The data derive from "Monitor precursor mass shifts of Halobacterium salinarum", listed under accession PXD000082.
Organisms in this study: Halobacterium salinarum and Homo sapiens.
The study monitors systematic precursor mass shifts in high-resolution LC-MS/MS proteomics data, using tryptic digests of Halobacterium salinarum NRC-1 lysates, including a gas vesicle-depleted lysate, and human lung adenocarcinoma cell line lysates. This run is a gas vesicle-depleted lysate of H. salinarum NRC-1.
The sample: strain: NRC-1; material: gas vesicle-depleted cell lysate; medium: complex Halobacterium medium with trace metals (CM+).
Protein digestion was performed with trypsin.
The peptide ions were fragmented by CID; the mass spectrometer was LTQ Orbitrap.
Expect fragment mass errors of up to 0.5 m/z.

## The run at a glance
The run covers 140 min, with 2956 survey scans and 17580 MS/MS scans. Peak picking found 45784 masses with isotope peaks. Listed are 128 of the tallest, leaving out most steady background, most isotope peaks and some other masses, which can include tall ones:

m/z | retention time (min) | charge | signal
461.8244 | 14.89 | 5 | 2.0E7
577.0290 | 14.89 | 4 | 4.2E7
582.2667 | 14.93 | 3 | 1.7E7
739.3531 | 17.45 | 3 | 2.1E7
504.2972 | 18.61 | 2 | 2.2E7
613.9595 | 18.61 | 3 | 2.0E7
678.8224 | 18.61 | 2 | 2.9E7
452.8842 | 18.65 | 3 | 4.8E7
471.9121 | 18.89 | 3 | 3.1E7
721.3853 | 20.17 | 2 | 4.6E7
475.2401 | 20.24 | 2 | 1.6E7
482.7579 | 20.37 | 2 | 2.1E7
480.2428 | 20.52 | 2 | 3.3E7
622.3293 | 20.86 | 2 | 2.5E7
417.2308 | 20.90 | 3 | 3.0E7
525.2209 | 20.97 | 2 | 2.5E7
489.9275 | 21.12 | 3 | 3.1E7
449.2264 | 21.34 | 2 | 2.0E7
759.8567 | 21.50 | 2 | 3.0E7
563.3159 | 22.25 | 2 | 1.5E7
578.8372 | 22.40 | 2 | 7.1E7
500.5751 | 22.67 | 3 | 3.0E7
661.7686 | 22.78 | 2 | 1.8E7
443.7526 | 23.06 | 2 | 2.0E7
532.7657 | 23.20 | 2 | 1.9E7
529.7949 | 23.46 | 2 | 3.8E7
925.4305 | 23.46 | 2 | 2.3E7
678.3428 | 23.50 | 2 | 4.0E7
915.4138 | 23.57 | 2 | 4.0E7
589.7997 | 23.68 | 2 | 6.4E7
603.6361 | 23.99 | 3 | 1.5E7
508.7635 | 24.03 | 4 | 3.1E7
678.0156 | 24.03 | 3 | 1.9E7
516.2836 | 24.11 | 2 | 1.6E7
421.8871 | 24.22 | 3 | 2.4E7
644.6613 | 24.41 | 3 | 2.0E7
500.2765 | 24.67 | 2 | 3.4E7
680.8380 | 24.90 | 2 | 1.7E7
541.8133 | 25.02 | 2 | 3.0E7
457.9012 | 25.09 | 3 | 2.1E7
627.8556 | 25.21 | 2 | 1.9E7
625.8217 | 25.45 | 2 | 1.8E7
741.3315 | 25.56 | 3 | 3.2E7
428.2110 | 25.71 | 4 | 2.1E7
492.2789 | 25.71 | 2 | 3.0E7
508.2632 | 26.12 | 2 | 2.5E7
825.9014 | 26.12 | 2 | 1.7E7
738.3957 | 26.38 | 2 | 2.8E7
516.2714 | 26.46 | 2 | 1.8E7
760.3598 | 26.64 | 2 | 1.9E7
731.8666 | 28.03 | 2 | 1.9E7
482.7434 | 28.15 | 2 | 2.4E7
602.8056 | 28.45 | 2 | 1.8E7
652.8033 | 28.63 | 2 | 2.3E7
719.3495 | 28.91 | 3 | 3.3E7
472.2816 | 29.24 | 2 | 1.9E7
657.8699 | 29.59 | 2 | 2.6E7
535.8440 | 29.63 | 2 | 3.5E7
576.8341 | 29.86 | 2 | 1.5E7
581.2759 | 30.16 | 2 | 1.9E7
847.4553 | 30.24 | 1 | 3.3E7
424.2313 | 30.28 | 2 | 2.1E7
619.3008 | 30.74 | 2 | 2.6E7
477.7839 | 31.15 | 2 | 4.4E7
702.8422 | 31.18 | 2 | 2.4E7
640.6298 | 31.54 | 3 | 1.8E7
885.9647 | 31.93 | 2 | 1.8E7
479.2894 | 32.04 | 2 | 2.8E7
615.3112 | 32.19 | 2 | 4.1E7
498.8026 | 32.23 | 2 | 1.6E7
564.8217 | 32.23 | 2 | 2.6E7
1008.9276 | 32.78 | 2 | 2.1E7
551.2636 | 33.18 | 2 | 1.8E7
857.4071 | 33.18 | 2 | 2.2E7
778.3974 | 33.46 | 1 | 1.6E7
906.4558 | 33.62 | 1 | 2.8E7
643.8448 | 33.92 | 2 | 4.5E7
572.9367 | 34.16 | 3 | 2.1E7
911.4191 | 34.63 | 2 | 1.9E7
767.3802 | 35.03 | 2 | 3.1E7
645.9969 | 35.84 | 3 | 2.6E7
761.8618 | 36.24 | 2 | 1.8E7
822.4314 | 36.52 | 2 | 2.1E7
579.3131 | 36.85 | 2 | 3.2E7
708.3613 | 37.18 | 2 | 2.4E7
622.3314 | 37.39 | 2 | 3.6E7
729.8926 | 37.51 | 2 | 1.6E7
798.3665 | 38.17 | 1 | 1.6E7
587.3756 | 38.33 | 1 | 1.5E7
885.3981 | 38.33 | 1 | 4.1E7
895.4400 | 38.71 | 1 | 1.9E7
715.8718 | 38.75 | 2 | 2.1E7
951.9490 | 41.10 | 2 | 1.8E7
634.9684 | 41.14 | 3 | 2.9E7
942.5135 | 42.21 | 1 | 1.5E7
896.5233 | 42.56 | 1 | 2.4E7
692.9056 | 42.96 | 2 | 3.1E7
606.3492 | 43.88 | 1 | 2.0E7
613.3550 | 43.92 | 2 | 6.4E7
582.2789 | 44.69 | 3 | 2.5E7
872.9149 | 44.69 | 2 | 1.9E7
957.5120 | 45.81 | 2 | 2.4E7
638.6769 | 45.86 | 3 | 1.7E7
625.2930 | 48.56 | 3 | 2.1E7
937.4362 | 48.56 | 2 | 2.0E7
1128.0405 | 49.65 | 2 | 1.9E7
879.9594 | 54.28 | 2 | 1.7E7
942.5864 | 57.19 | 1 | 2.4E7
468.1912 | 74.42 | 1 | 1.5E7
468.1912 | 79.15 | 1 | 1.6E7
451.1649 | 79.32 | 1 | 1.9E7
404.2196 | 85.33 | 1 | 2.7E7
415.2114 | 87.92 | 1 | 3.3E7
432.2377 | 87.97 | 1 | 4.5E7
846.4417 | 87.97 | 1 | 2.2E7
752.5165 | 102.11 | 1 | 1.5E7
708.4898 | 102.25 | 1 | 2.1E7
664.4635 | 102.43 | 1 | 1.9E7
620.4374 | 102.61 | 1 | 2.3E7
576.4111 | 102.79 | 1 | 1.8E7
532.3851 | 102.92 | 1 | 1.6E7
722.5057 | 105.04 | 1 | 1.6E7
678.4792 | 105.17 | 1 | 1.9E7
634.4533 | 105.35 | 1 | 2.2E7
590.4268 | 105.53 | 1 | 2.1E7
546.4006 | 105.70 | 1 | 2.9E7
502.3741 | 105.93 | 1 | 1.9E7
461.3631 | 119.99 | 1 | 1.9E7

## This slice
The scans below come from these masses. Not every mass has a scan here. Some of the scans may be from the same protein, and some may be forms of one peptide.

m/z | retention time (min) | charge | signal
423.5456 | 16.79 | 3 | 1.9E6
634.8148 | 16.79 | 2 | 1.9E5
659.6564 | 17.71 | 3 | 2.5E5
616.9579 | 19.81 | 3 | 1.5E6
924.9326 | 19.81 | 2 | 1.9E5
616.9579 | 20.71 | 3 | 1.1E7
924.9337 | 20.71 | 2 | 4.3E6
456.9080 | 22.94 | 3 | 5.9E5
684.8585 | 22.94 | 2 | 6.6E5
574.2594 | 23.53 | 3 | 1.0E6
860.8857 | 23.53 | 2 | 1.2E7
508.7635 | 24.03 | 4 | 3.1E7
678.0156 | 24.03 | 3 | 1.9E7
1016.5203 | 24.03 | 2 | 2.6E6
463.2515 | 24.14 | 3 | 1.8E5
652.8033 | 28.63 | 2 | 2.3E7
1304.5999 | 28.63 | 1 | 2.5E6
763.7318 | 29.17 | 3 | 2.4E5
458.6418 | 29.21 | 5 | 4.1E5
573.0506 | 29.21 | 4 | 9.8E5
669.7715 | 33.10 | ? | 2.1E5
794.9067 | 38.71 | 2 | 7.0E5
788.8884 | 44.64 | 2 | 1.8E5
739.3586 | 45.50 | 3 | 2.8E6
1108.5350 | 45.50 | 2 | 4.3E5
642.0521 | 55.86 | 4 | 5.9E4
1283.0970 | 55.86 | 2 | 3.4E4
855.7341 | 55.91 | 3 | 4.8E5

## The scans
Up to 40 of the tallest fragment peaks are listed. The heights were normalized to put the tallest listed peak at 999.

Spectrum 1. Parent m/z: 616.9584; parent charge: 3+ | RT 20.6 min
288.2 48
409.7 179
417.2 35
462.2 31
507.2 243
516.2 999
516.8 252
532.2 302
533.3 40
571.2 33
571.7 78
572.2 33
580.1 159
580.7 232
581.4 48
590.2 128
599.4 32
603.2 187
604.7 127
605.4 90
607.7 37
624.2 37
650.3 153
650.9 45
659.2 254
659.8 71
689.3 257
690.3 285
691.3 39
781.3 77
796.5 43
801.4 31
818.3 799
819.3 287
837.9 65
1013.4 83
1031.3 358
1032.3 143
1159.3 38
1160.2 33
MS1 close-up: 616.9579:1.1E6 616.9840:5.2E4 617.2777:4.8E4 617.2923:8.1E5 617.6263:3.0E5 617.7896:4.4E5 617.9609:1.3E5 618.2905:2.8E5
Fragment matches: 288.2: y(2) +LR; 417.2: y(3) +E; 532.2: y(4) +D; 603.2: y(5) +A; 690.3: y(6) +S; 819.3: y(7) +E; 1031.3: y(9) +PD; 462.2: b(4); 590.2: b(5) +Q; 689.3: b(6) +V; 818.3: b(7) +E; 409.7: b(7) 2+; 1159.3: b(10) +PDE; 580.1: b(10) 2+; 624.2: b(11) 2+ +S; 659.2: b(12) 2+ +A; 781.3: b(14) 2+ +DE; 837.9: b(15) 2+ +L; 571.2: b(10)-H2O 2+; 650.3: b(12)-H2O 2+; 516.2: y(9) 2+ or b(9) 2+; 1013.4: y(9)-H2O or b(9)-NH3; 533.3: y(4) M+1; 691.3: y(6) M+1; 1032.3: y(9) M+1; 1160.2: b(10) M+1
Peptide: KFDAQVEPDESADELR [confident, 99%]

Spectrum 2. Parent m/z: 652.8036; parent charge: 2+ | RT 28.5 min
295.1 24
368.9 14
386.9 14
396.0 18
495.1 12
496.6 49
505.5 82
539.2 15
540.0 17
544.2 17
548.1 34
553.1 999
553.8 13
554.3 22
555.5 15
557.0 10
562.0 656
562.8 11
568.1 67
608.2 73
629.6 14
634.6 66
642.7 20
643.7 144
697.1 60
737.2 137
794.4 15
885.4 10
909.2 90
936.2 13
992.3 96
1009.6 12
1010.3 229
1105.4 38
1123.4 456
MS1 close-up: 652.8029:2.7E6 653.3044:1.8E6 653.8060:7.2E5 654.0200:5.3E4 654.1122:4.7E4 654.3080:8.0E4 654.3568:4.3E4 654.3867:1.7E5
Fragment matches: 295.1: y(2) +LY; 396.0: y(3) +T; 568.1: y(5) +GD; 697.1: y(6) +E; 495.1: b(4); 608.2: b(5) +L; 737.2: b(6) +E; 909.2: b(8) +GD; 1010.3: b(9) +T; 505.5: b(9) 2+; 1123.4: b(10) +L; 562.0: b(10) 2+; 992.3: b(9)-H2O; 496.6: b(9)-H2O 2+; 1105.4: b(10)-H2O; 553.1: b(10)-H2O 2+; 643.7: precursor-H2O 2+
Peptide: HLDELEGDTLY [confident, 99%]

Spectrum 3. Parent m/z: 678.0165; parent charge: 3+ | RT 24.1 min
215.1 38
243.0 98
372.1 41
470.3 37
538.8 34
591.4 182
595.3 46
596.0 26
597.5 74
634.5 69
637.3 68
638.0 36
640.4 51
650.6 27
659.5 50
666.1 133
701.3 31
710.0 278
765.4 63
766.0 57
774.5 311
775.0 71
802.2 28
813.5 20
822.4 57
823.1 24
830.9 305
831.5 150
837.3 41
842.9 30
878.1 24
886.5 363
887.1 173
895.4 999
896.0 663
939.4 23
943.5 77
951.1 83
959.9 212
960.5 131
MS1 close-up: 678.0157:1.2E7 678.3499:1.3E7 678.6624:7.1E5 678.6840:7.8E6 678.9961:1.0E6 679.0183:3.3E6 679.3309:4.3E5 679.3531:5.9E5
Fragment matches: 939.4: y(8); 595.3: y(10) 2+ +LH; 659.5: y(11) 2+ +Q; 710.0: y(12) 2+ +T; 774.5: y(13) 2+ +E; 830.9: y(14) 2+ +L; 895.4: y(15) 2+ +E; 959.9: y(16) 2+ +E; 243.0: b(2) +IE; 372.1: b(3) +E; 837.3: b(14) 2+; 887.1: b(15) 2+ +V; 943.5: b(16) 2+ +I; 951.1: y(16)-H2O 2+; 215.1: a(2)
Peptide: IEELETQLHHGEQEVIK [confident, 99%]

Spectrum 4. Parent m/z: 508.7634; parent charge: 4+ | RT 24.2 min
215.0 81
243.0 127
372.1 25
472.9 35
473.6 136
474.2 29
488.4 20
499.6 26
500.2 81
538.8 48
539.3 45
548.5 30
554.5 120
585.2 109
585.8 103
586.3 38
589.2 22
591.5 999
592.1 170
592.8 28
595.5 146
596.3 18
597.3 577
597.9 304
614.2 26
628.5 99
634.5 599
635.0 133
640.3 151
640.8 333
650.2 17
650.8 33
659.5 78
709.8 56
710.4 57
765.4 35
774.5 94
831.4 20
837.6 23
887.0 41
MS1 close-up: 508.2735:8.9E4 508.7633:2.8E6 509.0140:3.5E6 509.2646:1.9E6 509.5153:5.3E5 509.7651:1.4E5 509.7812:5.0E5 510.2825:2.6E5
The same neutral mass as scan 3, at another charge and at about the same time. The peaks in common include that scan's b(3), b(14) 2+, y(10) 2+, y(11) 2+, y(12) 2+ and y(13) 2+.
Fragment matches: 488.4: y(4); 595.5: y(10) 2+; 659.5: y(11) 2+ +Q; 709.8: y(12) 2+ +T; 473.6: y(12) 3+; 774.5: y(13) 2+ +E; 554.5: y(14) 3+ +L; 597.3: y(15) 3+ +E; 372.1: b(3) +IEE; 614.2: b(5) +LE; 837.6: b(14) 2+; 765.4: y(13)-H2O 2+; 634.5: y(16)-H2O 3+; 215.0: a(2); 591.5: y(15)-H2O 3+ or b(15) 3+
Peptide: IEELETQLHHGEQEVIK [confident, 99%]

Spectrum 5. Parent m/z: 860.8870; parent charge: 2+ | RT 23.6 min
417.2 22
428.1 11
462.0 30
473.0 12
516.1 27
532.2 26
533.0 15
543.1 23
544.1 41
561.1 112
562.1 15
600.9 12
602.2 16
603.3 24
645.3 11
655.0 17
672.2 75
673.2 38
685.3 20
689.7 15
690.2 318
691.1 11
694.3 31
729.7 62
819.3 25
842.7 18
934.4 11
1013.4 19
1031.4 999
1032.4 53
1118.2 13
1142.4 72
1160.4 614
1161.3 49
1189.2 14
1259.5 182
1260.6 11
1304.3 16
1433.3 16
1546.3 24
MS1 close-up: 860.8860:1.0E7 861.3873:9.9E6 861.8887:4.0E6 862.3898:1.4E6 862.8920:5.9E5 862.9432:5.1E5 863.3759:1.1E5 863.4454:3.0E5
Relative to scan 1, the neutral mass is about 128.09 Da lighter. The peaks in common include scan 1's y(3), y(4), y(5), y(7) and y(9). Moved by the same mass: scan 1's b(5) to 462.0 (b(4) here), b(6) to 561.1 (b(5) here).
Fragment matches: 417.2: y(3) +ELR; 532.2: y(4) +D; 603.3: y(5) +A; 819.3: y(7) +ES; 1031.4: y(9) +PD; 516.1: y(9) 2+; 1160.4: y(10) +E; 1259.5: y(11) +V; 694.3: y(12) 2+ +Q; 729.7: y(13) 2+ +A; 462.0: b(4); 561.1: b(5) +V; 1142.4: y(10)-H2O; 543.1: b(5)-H2O; 544.1: b(5)-NH3; 672.2: b(6)-H2O; 690.2: b(6) or y(6); 562.1: b(5) M+1; 1032.4: y(9) M+1; 1161.3: y(10) M+1; 1260.6: y(11) M+1
Peptide: FDAQVEPDESADELR [confident, 99%]

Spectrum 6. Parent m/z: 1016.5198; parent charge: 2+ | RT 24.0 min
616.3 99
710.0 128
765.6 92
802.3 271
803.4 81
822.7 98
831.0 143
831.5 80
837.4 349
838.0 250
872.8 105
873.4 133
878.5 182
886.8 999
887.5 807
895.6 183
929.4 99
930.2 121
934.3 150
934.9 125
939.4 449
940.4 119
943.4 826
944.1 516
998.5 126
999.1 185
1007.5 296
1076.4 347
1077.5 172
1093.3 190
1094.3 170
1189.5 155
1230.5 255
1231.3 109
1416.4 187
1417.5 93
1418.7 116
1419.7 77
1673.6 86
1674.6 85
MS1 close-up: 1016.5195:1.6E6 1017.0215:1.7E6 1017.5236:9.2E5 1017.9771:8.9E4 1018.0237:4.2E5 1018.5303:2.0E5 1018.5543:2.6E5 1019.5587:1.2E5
Same neutral mass as scan 3, at another charge and at about the same time. Shared peaks include that scan's b(14) 2+, b(15) 2+, b(16) 2+, y(8), y(12) 2+, y(14) 2+ and y(15) 2+.
Fragment matches: 616.3: y(5); 802.3: y(7) +GE; 939.4: y(8) +H; 1076.4: y(9) +H; 1189.5: y(10) +L; 1418.7: y(12) +TQ; 710.0: y(12) 2+; 831.0: y(14) 2+ +LE; 895.6: y(15) 2+ +E; 1093.3: b(9); 1230.5: b(10) +H; 1416.4: b(12) +GE; 1673.6: b(14) +QE; 837.4: b(14) 2+; 886.8: b(15) 2+ +V; 943.4: b(16) 2+ +I; 1007.5: precursor-H2O 2+; 803.4: y(7) M+1; 940.4: y(8) M+1; 1077.5: y(9) M+1; 1231.3: b(10) M+1; 1417.5: b(12) M+1; 1419.7: y(12) M+1; 1674.6: b(14) M+1
Peptide: IEELETQLHHGEQEVIK [confident, 99%]

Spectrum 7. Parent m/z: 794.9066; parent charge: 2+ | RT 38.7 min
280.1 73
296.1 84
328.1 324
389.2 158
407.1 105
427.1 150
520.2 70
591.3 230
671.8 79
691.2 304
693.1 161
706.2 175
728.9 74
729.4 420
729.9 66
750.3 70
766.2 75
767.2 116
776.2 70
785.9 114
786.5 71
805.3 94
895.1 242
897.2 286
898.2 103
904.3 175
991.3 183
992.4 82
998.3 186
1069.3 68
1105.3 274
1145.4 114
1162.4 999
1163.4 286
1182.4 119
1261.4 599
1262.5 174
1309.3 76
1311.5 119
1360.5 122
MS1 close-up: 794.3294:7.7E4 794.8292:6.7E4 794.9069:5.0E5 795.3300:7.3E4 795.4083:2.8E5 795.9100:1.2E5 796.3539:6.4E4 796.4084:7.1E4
Fragment matches: 407.1: y(3) +EMK; 520.2: y(4) +I; 591.3: y(5) +A; 706.2: y(6) +D; 805.3: y(7) +V; 904.3: y(8) +V; 991.3: y(9) +S; 1105.3: y(10) +N; 1162.4: y(11) +G; 1261.4: y(12) +V; 1360.5: y(13) +V; 729.4: y(14) 2+ +P; 328.1: b(3) +MPV; 427.1: b(4) +V; 998.3: b(10); 1069.3: b(11) +A; 1182.4: b(12) +I; 1311.5: b(13) +E; 1145.4: y(11)-NH3; 671.8: y(13)-H2O 2+; 766.2: b(8)-H2O; 767.2: b(8)-NH3; 785.9: precursor-H2O 2+; 992.4: y(9) M+1; 1163.4: y(11) M+1; 1262.5: y(12) M+1
Peptide: MPVVGNSVVDAIEMK [confident, 99%]

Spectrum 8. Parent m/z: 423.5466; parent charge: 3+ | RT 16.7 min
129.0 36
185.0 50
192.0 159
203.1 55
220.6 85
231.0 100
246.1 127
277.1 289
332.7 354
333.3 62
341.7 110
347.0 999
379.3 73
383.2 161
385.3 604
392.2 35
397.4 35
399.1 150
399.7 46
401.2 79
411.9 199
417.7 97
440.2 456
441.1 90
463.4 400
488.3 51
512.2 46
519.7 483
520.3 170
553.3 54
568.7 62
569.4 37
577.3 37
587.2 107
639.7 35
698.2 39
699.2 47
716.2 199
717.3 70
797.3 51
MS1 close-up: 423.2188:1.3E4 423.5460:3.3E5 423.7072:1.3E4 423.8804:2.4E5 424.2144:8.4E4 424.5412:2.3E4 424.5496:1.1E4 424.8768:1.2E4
Fragment matches: 246.1: y(2) +AR; 383.2: y(3) +H; 192.0: y(3) 2+; 440.2: y(4) +G; 220.6: y(4) 2+; 553.3: y(5) +L; 277.1: y(5) 2+; 341.7: y(6) 2+ +E; 797.3: y(7) +D; 399.1: y(7) 2+; 463.4: y(8) 2+ +K; 519.7: y(9) 2+ +L; 347.0: y(9) 3+; 577.3: y(10) 2+ +D; 385.3: y(10) 3+; 231.0: b(2) +N(+0.98)D; 587.2: b(5) +LKD; 716.2: b(6) +E; 512.2: b(9) 2+ +LGH; 332.7: y(6)-H2O 2+; 698.2: b(6)-H2O; 203.1: a(2); 417.7: precursor-H2O 3+; 441.1: y(4) M+1; 717.3: b(6) M+1
Peptide: N(+0.98)DLKDELGHAR [confident, 99%]

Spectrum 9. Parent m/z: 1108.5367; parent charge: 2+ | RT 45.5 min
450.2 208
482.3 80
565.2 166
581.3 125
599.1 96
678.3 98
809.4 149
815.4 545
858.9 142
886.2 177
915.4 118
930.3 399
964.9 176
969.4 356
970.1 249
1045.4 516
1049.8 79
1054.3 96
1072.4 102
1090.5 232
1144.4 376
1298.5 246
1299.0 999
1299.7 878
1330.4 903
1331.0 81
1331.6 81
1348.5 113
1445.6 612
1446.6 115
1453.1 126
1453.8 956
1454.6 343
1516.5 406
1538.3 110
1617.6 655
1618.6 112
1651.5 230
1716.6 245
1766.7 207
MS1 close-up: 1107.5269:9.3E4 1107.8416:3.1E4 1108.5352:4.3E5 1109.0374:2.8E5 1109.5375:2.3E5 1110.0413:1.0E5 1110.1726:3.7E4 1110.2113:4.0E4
Fragment matches: 450.2: y(3) +QFR; 565.2: y(4) +D; 678.3: y(5) +L; 815.4: y(6) +H; 930.3: y(7) +D; 1045.4: y(8) +D; 1144.4: y(9) +V; 1330.4: y(10) +W; 1445.6: y(11) +D; 1516.5: y(12) +A; 1617.6: y(13) +T; 809.4: y(13) 2+; 1716.6: y(14) +V; 858.9: y(14) 2+; 915.4: y(15) 2+ +L; 964.9: y(16) 2+ +V; 599.1: b(6); 886.2: b(9) +TAD; 1072.4: b(10) +W; 1651.5: b(15); 1766.7: b(16) +D; 482.3: b(5)-H2O; 581.3: b(6)-H2O; 1054.3: b(10)-H2O; 1446.6: y(11) M+1; 1618.6: y(13) M+1
Peptide: ATDVLVTADWVDDHLDQFR [confident, 99%]

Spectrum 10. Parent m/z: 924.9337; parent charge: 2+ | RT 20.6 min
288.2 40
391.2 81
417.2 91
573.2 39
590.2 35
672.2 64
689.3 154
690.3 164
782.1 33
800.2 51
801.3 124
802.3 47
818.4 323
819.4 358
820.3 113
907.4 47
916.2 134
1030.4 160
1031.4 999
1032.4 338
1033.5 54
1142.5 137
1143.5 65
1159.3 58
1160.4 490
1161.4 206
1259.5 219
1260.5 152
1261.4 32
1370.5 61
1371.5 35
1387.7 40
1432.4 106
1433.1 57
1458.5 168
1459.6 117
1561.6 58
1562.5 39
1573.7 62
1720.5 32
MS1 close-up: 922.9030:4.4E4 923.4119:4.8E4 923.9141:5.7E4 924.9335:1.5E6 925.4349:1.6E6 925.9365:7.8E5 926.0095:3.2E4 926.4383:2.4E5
The same neutral mass as scan 1, in a different charge state and at about the same time. Shared peaks include scan 1's b(6), b(7), b(10), y(2), y(3), y(6), y(7) and y(9).
Fragment matches: 288.2: y(2) +LR; 417.2: y(3) +E; 690.3: y(6) +SAD; 819.4: y(7) +E; 1031.4: y(9) +PD; 1160.4: y(10) +E; 1259.5: y(11) +V; 1387.7: y(12) +Q; 1458.5: y(13) +A; 1573.7: y(14) +D; 391.2: b(3) +KFD; 590.2: b(5) +AQ; 689.3: b(6) +V; 818.4: b(7) +E; 1030.4: b(9) +PD; 1159.3: b(10) +E; 1432.4: b(13) +SAD; 1561.6: b(14) +E; 1370.5: y(12)-NH3; 573.2: b(5)-NH3; 800.2: b(7)-H2O; 801.3: b(7)-NH3 or y(7)-H2O; 1142.5: b(10)-NH3 or y(10)-H2O; 916.2: precursor-H2O 2+; 820.3: y(7) M+1; 1032.4: y(9) M+1; 1161.4: y(10) M+1; 1260.5: y(11) M+1; 1371.5: y(12)-NH3 M+1; 1459.6: y(13) M+1; 1562.5: b(14) M+1
Peptide: KFDAQVEPDESADELR [confident, 99%]

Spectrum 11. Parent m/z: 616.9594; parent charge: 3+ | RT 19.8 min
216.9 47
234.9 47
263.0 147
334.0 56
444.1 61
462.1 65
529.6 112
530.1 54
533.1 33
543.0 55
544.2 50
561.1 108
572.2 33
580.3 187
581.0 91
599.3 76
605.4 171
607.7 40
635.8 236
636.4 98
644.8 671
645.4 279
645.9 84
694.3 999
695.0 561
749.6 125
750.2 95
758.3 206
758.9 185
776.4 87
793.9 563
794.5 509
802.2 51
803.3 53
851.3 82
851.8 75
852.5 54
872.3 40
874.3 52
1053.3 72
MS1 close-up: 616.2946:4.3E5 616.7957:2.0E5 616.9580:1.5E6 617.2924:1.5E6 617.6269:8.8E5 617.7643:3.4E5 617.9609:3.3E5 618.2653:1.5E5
Relative to scan 5, the neutral mass is about 128.10 Da heavier. The peaks in common include that scan's b(4) and b(5). Shifted by that mass, divided by the ion's charge: scan 5's y(9) 2+ to 580.3 (y(10) 2+ here), y(12) 2+ to 758.3 (y(13) 2+ here), y(13) 2+ to 793.9 (y(14) 2+ here).
Fragment matches: 580.3: y(10) 2+; 644.8: y(11) 2+ +E; 694.3: y(12) 2+ +V; 758.3: y(13) 2+ +Q; 793.9: y(14) 2+ +A; 529.6: y(14) 3+; 851.3: y(15) 2+ +D; 263.0: b(2) +FD; 334.0: b(3) +A; 462.1: b(4) +Q; 561.1: b(5) +V; 635.8: y(11)-H2O 2+; 444.1: b(4)-H2O; 543.0: b(5)-H2O; 234.9: a(2); 533.1: a(5); 749.6: y(13)-H2O 2+ or y(13)-NH3 2+
Peptide: FDAQVEPDESADELRK [probable, 90%]

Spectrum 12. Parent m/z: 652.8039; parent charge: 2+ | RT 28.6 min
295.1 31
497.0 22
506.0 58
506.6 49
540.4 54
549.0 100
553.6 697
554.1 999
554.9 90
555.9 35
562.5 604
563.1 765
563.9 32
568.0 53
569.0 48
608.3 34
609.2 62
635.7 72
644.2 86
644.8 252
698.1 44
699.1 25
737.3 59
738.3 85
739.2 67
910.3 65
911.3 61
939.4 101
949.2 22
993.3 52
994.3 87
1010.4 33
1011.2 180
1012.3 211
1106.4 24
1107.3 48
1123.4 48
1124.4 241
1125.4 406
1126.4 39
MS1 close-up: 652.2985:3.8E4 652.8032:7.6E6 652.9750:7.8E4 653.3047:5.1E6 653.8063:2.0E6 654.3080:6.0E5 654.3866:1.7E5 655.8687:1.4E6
The same precursor as scan 2 and at about the same time. The peaks in common include that scan's b(5), b(6), b(9), b(10), b(10) 2+ and y(2).
Fragment matches: 295.1: y(2) +LY; 939.4: y(8); 608.3: b(5); 737.3: b(6) +E; 1010.4: b(9) +GDT; 1123.4: b(10) +L; 562.5: b(10) 2+; 644.8: precursor-NH3 2+
Peptide: HLDELEGDTLY [confident, 98%]

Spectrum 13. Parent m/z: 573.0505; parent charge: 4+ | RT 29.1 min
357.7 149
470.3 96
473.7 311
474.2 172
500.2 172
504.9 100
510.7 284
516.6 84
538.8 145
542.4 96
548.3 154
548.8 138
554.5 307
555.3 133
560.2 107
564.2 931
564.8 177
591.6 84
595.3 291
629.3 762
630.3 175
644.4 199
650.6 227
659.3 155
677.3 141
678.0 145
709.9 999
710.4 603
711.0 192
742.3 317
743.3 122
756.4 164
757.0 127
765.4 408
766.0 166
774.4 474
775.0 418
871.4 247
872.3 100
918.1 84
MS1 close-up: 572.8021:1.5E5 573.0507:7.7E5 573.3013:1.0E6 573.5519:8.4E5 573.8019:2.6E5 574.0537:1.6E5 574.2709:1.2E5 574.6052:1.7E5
Compared with scan 3, this peptide measures about 257.15 Da heavier. Recurring here: that scan's y(10) 2+, y(11) 2+, y(12) 2+ and y(13) 2+. Moved by the same mass: that scan's b(2) to 500.2 (b(4) here), b(3) to 629.3 (b(5) here).
Fragment matches: 538.8: y(9) 2+; 595.3: y(10) 2+ +L; 659.3: y(11) 2+ +Q; 709.9: y(12) 2+ +T; 473.7: y(12) 3+; 774.4: y(13) 2+ +E; 554.5: y(14) 3+ +L; 500.2: b(4); 629.3: b(5) +E; 742.3: b(6) +L; 871.4: b(7) +E; 470.3: y(4)-H2O or y(8) 2+; 630.3: b(5) M+1; 743.3: b(6) M+1; 872.3: b(7) M+1
Peptide: TRIEELETQLHHGEQEVIK [confident, 99%]

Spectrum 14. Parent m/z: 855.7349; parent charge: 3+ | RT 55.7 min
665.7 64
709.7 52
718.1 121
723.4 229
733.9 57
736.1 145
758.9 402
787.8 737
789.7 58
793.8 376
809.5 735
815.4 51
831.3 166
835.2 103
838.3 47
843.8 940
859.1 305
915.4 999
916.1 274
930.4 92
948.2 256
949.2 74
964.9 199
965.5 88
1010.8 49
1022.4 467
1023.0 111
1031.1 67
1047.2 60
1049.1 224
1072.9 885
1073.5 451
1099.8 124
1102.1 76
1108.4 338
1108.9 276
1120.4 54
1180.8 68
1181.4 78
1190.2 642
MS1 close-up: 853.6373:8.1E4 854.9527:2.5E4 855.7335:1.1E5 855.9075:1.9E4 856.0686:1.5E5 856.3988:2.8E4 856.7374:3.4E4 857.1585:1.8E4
Against scan 9, this peptide measures about 349.12 Da heavier. Shared peaks include that scan's y(13) 2+, y(14) 2+, y(15) 2+ and y(16) 2+. Moved by the same mass: scan 9's b(6) to 948.2 (b(9) here).
Fragment matches: 665.7: y(10) 2+; 723.4: y(11) 2+ +D; 758.9: y(12) 2+ +A; 809.5: y(13) 2+ +T; 859.1: y(14) 2+ +V; 915.4: y(15) 2+ +L; 964.9: y(16) 2+ +V; 1022.4: y(17) 2+ +D; 1072.9: y(18) 2+ +T; 1108.4: y(19) 2+ +A; 1190.2: y(20) 2+ +Y; 793.8: y(20) 3+; 736.1: b(7); 948.2: b(9) +LV; 1120.4: b(11) +TA; 1180.8: y(20)-H2O 2+; 718.1: b(7)-H2O; 831.3: b(8)-H2O; 930.4: y(7) or b(9)-H2O; 1049.1: b(10) or b(19)-H2O 2+; 949.2: b(9) M+1
Peptide: ADYATDVLVTADWVDDHLDQFR [confident, 99%]

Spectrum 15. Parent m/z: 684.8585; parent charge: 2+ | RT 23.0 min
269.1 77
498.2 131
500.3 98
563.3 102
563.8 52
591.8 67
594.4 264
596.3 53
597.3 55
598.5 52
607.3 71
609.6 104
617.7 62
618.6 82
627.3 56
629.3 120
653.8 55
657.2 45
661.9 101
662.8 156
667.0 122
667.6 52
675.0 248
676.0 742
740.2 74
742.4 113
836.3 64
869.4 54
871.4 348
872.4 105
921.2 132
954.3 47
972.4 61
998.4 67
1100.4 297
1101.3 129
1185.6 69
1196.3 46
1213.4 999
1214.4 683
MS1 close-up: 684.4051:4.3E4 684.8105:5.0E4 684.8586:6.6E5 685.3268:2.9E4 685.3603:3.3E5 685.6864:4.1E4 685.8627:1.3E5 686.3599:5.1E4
Compared with scan 13, the neutral mass is about 920.47 Da lighter. The peaks in common include that scan's b(4), b(5), b(6) and b(7).
Fragment matches: 269.1: y(2) +LH; 498.2: y(4) +TQ; 627.3: y(5) +E; 740.2: y(6) +L; 869.4: y(7) +E; 998.4: y(8) +E; 500.3: b(4); 629.3: b(5) +E; 742.4: b(6) +L; 871.4: b(7) +E; 972.4: b(8) +T; 1100.4: b(9) +Q; 1213.4: b(10) +L; 607.3: b(10) 2+; 1185.6: a(10); 676.0: precursor-H2O 2+; 872.4: b(7) M+1; 1101.3: b(9) M+1; 1214.4: b(10) M+1
Peptide: TRIEELETQLH [confident, 99%]

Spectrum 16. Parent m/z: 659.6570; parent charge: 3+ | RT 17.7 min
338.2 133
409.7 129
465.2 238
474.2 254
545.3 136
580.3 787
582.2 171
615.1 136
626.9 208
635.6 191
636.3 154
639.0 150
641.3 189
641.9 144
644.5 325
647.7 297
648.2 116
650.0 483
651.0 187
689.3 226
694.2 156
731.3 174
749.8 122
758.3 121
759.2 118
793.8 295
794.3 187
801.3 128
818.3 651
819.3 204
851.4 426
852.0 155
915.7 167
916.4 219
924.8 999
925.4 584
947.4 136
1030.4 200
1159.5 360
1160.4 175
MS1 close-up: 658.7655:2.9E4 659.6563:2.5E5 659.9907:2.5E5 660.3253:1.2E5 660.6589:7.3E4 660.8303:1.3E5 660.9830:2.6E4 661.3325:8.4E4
Against scan 11, this peptide measures about 128.09 Da heavier. Shared peaks include scan 11's y(11) 2+, y(12) 2+, y(13) 2+, y(14) 2+ and y(15) 2+. Moved by the same mass: that scan's b(5) to 689.3 (b(6) here).
Fragment matches: 545.3: y(4); 731.3: y(6) +AD; 947.4: y(8) +ES; 474.2: y(8) 2+; 644.5: y(11) 2+ +EPD; 694.2: y(12) 2+ +V; 758.3: y(13) 2+ +Q; 793.8: y(14) 2+ +A; 851.4: y(15) 2+ +D; 924.8: y(16) 2+ +F; 689.3: b(6); 1030.4: b(9) +EPD; 465.2: y(8)-H2O 2+; 409.7: b(7) 2+ or y(7) 2+; 580.3: y(10) 2+ or b(10) 2+; 801.3: b(7)-NH3 or y(7)-NH3; 818.3: b(7) or y(7); 1159.5: y(10) or b(10)
Peptide: KFDAQVEPDESADELRK [confident, 99%]

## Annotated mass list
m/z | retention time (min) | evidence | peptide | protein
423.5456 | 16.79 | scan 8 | N(+0.98)DLKDELGHAR | Uncharacterized protein (Q9HSI9)
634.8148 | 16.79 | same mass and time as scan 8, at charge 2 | N(+0.98)DLKDELGHAR | Uncharacterized protein (Q9HSI9)
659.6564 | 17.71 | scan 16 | KFDAQVEPDESADELRK | Uncharacterized protein (Q9HSI9)
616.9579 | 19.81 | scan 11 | FDAQVEPDESADELRK | Uncharacterized protein (Q9HSI9)
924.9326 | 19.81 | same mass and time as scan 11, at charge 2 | FDAQVEPDESADELRK | Uncharacterized protein (Q9HSI9)
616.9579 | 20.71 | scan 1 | KFDAQVEPDESADELR | Uncharacterized protein (Q9HSI9)
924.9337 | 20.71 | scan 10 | KFDAQVEPDESADELR | Uncharacterized protein (Q9HSI9)
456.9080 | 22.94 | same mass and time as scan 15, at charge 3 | TRIEELETQLH | Uncharacterized protein (Q9HSI9)
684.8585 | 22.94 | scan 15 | TRIEELETQLH | Uncharacterized protein (Q9HSI9)
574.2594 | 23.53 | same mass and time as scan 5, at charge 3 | FDAQVEPDESADELR | Uncharacterized protein (Q9HSI9)
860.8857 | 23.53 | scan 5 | FDAQVEPDESADELR | Uncharacterized protein (Q9HSI9)
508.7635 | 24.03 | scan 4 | IEELETQLHHGEQEVIK | Uncharacterized protein (Q9HSI9)
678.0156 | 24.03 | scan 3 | IEELETQLHHGEQEVIK | Uncharacterized protein (Q9HSI9)
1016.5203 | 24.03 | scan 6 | IEELETQLHHGEQEVIK | Uncharacterized protein (Q9HSI9)
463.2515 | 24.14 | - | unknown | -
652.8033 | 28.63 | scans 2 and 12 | HLDELEGDTLY | Uncharacterized protein (Q9HSI9)
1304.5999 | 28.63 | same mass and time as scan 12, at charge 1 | HLDELEGDTLY | Uncharacterized protein (Q9HSI9)
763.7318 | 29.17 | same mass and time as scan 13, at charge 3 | TRIEELETQLHHGEQEVIK | Uncharacterized protein (Q9HSI9)
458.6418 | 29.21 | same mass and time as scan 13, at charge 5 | TRIEELETQLHHGEQEVIK | Uncharacterized protein (Q9HSI9)
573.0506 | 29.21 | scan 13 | TRIEELETQLHHGEQEVIK | Uncharacterized protein (Q9HSI9)
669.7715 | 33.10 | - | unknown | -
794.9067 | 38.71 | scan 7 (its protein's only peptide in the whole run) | MPVVGNSVVDAIEMK | uae (rests on one peptide)
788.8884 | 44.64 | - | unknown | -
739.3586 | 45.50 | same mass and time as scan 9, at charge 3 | ATDVLVTADWVDDHLDQFR | tssA
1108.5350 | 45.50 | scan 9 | ATDVLVTADWVDDHLDQFR | tssA
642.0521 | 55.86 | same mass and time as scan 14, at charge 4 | ADYATDVLVTADWVDDHLDQFR | tssA
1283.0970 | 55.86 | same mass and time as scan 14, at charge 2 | ADYATDVLVTADWVDDHLDQFR | tssA
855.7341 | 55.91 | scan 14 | ADYATDVLVTADWVDDHLDQFR | tssA

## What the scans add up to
- Scans 1, 2, 3, 4, 5, 6, 8, 10, 11, 12, 13, 15 and 16: 9 peptides of Uncharacterized protein (VNG_0207H, Q9HSI9). These scans cover residues 19-35, 38-67 and 96-106 of its 118 residues.
- Scans 9 and 14: 2 peptides of Probable thiosulfate sulfurtransferase (tssA, Q9HMT7). These scans cover residues 11-32 of its 293 residues.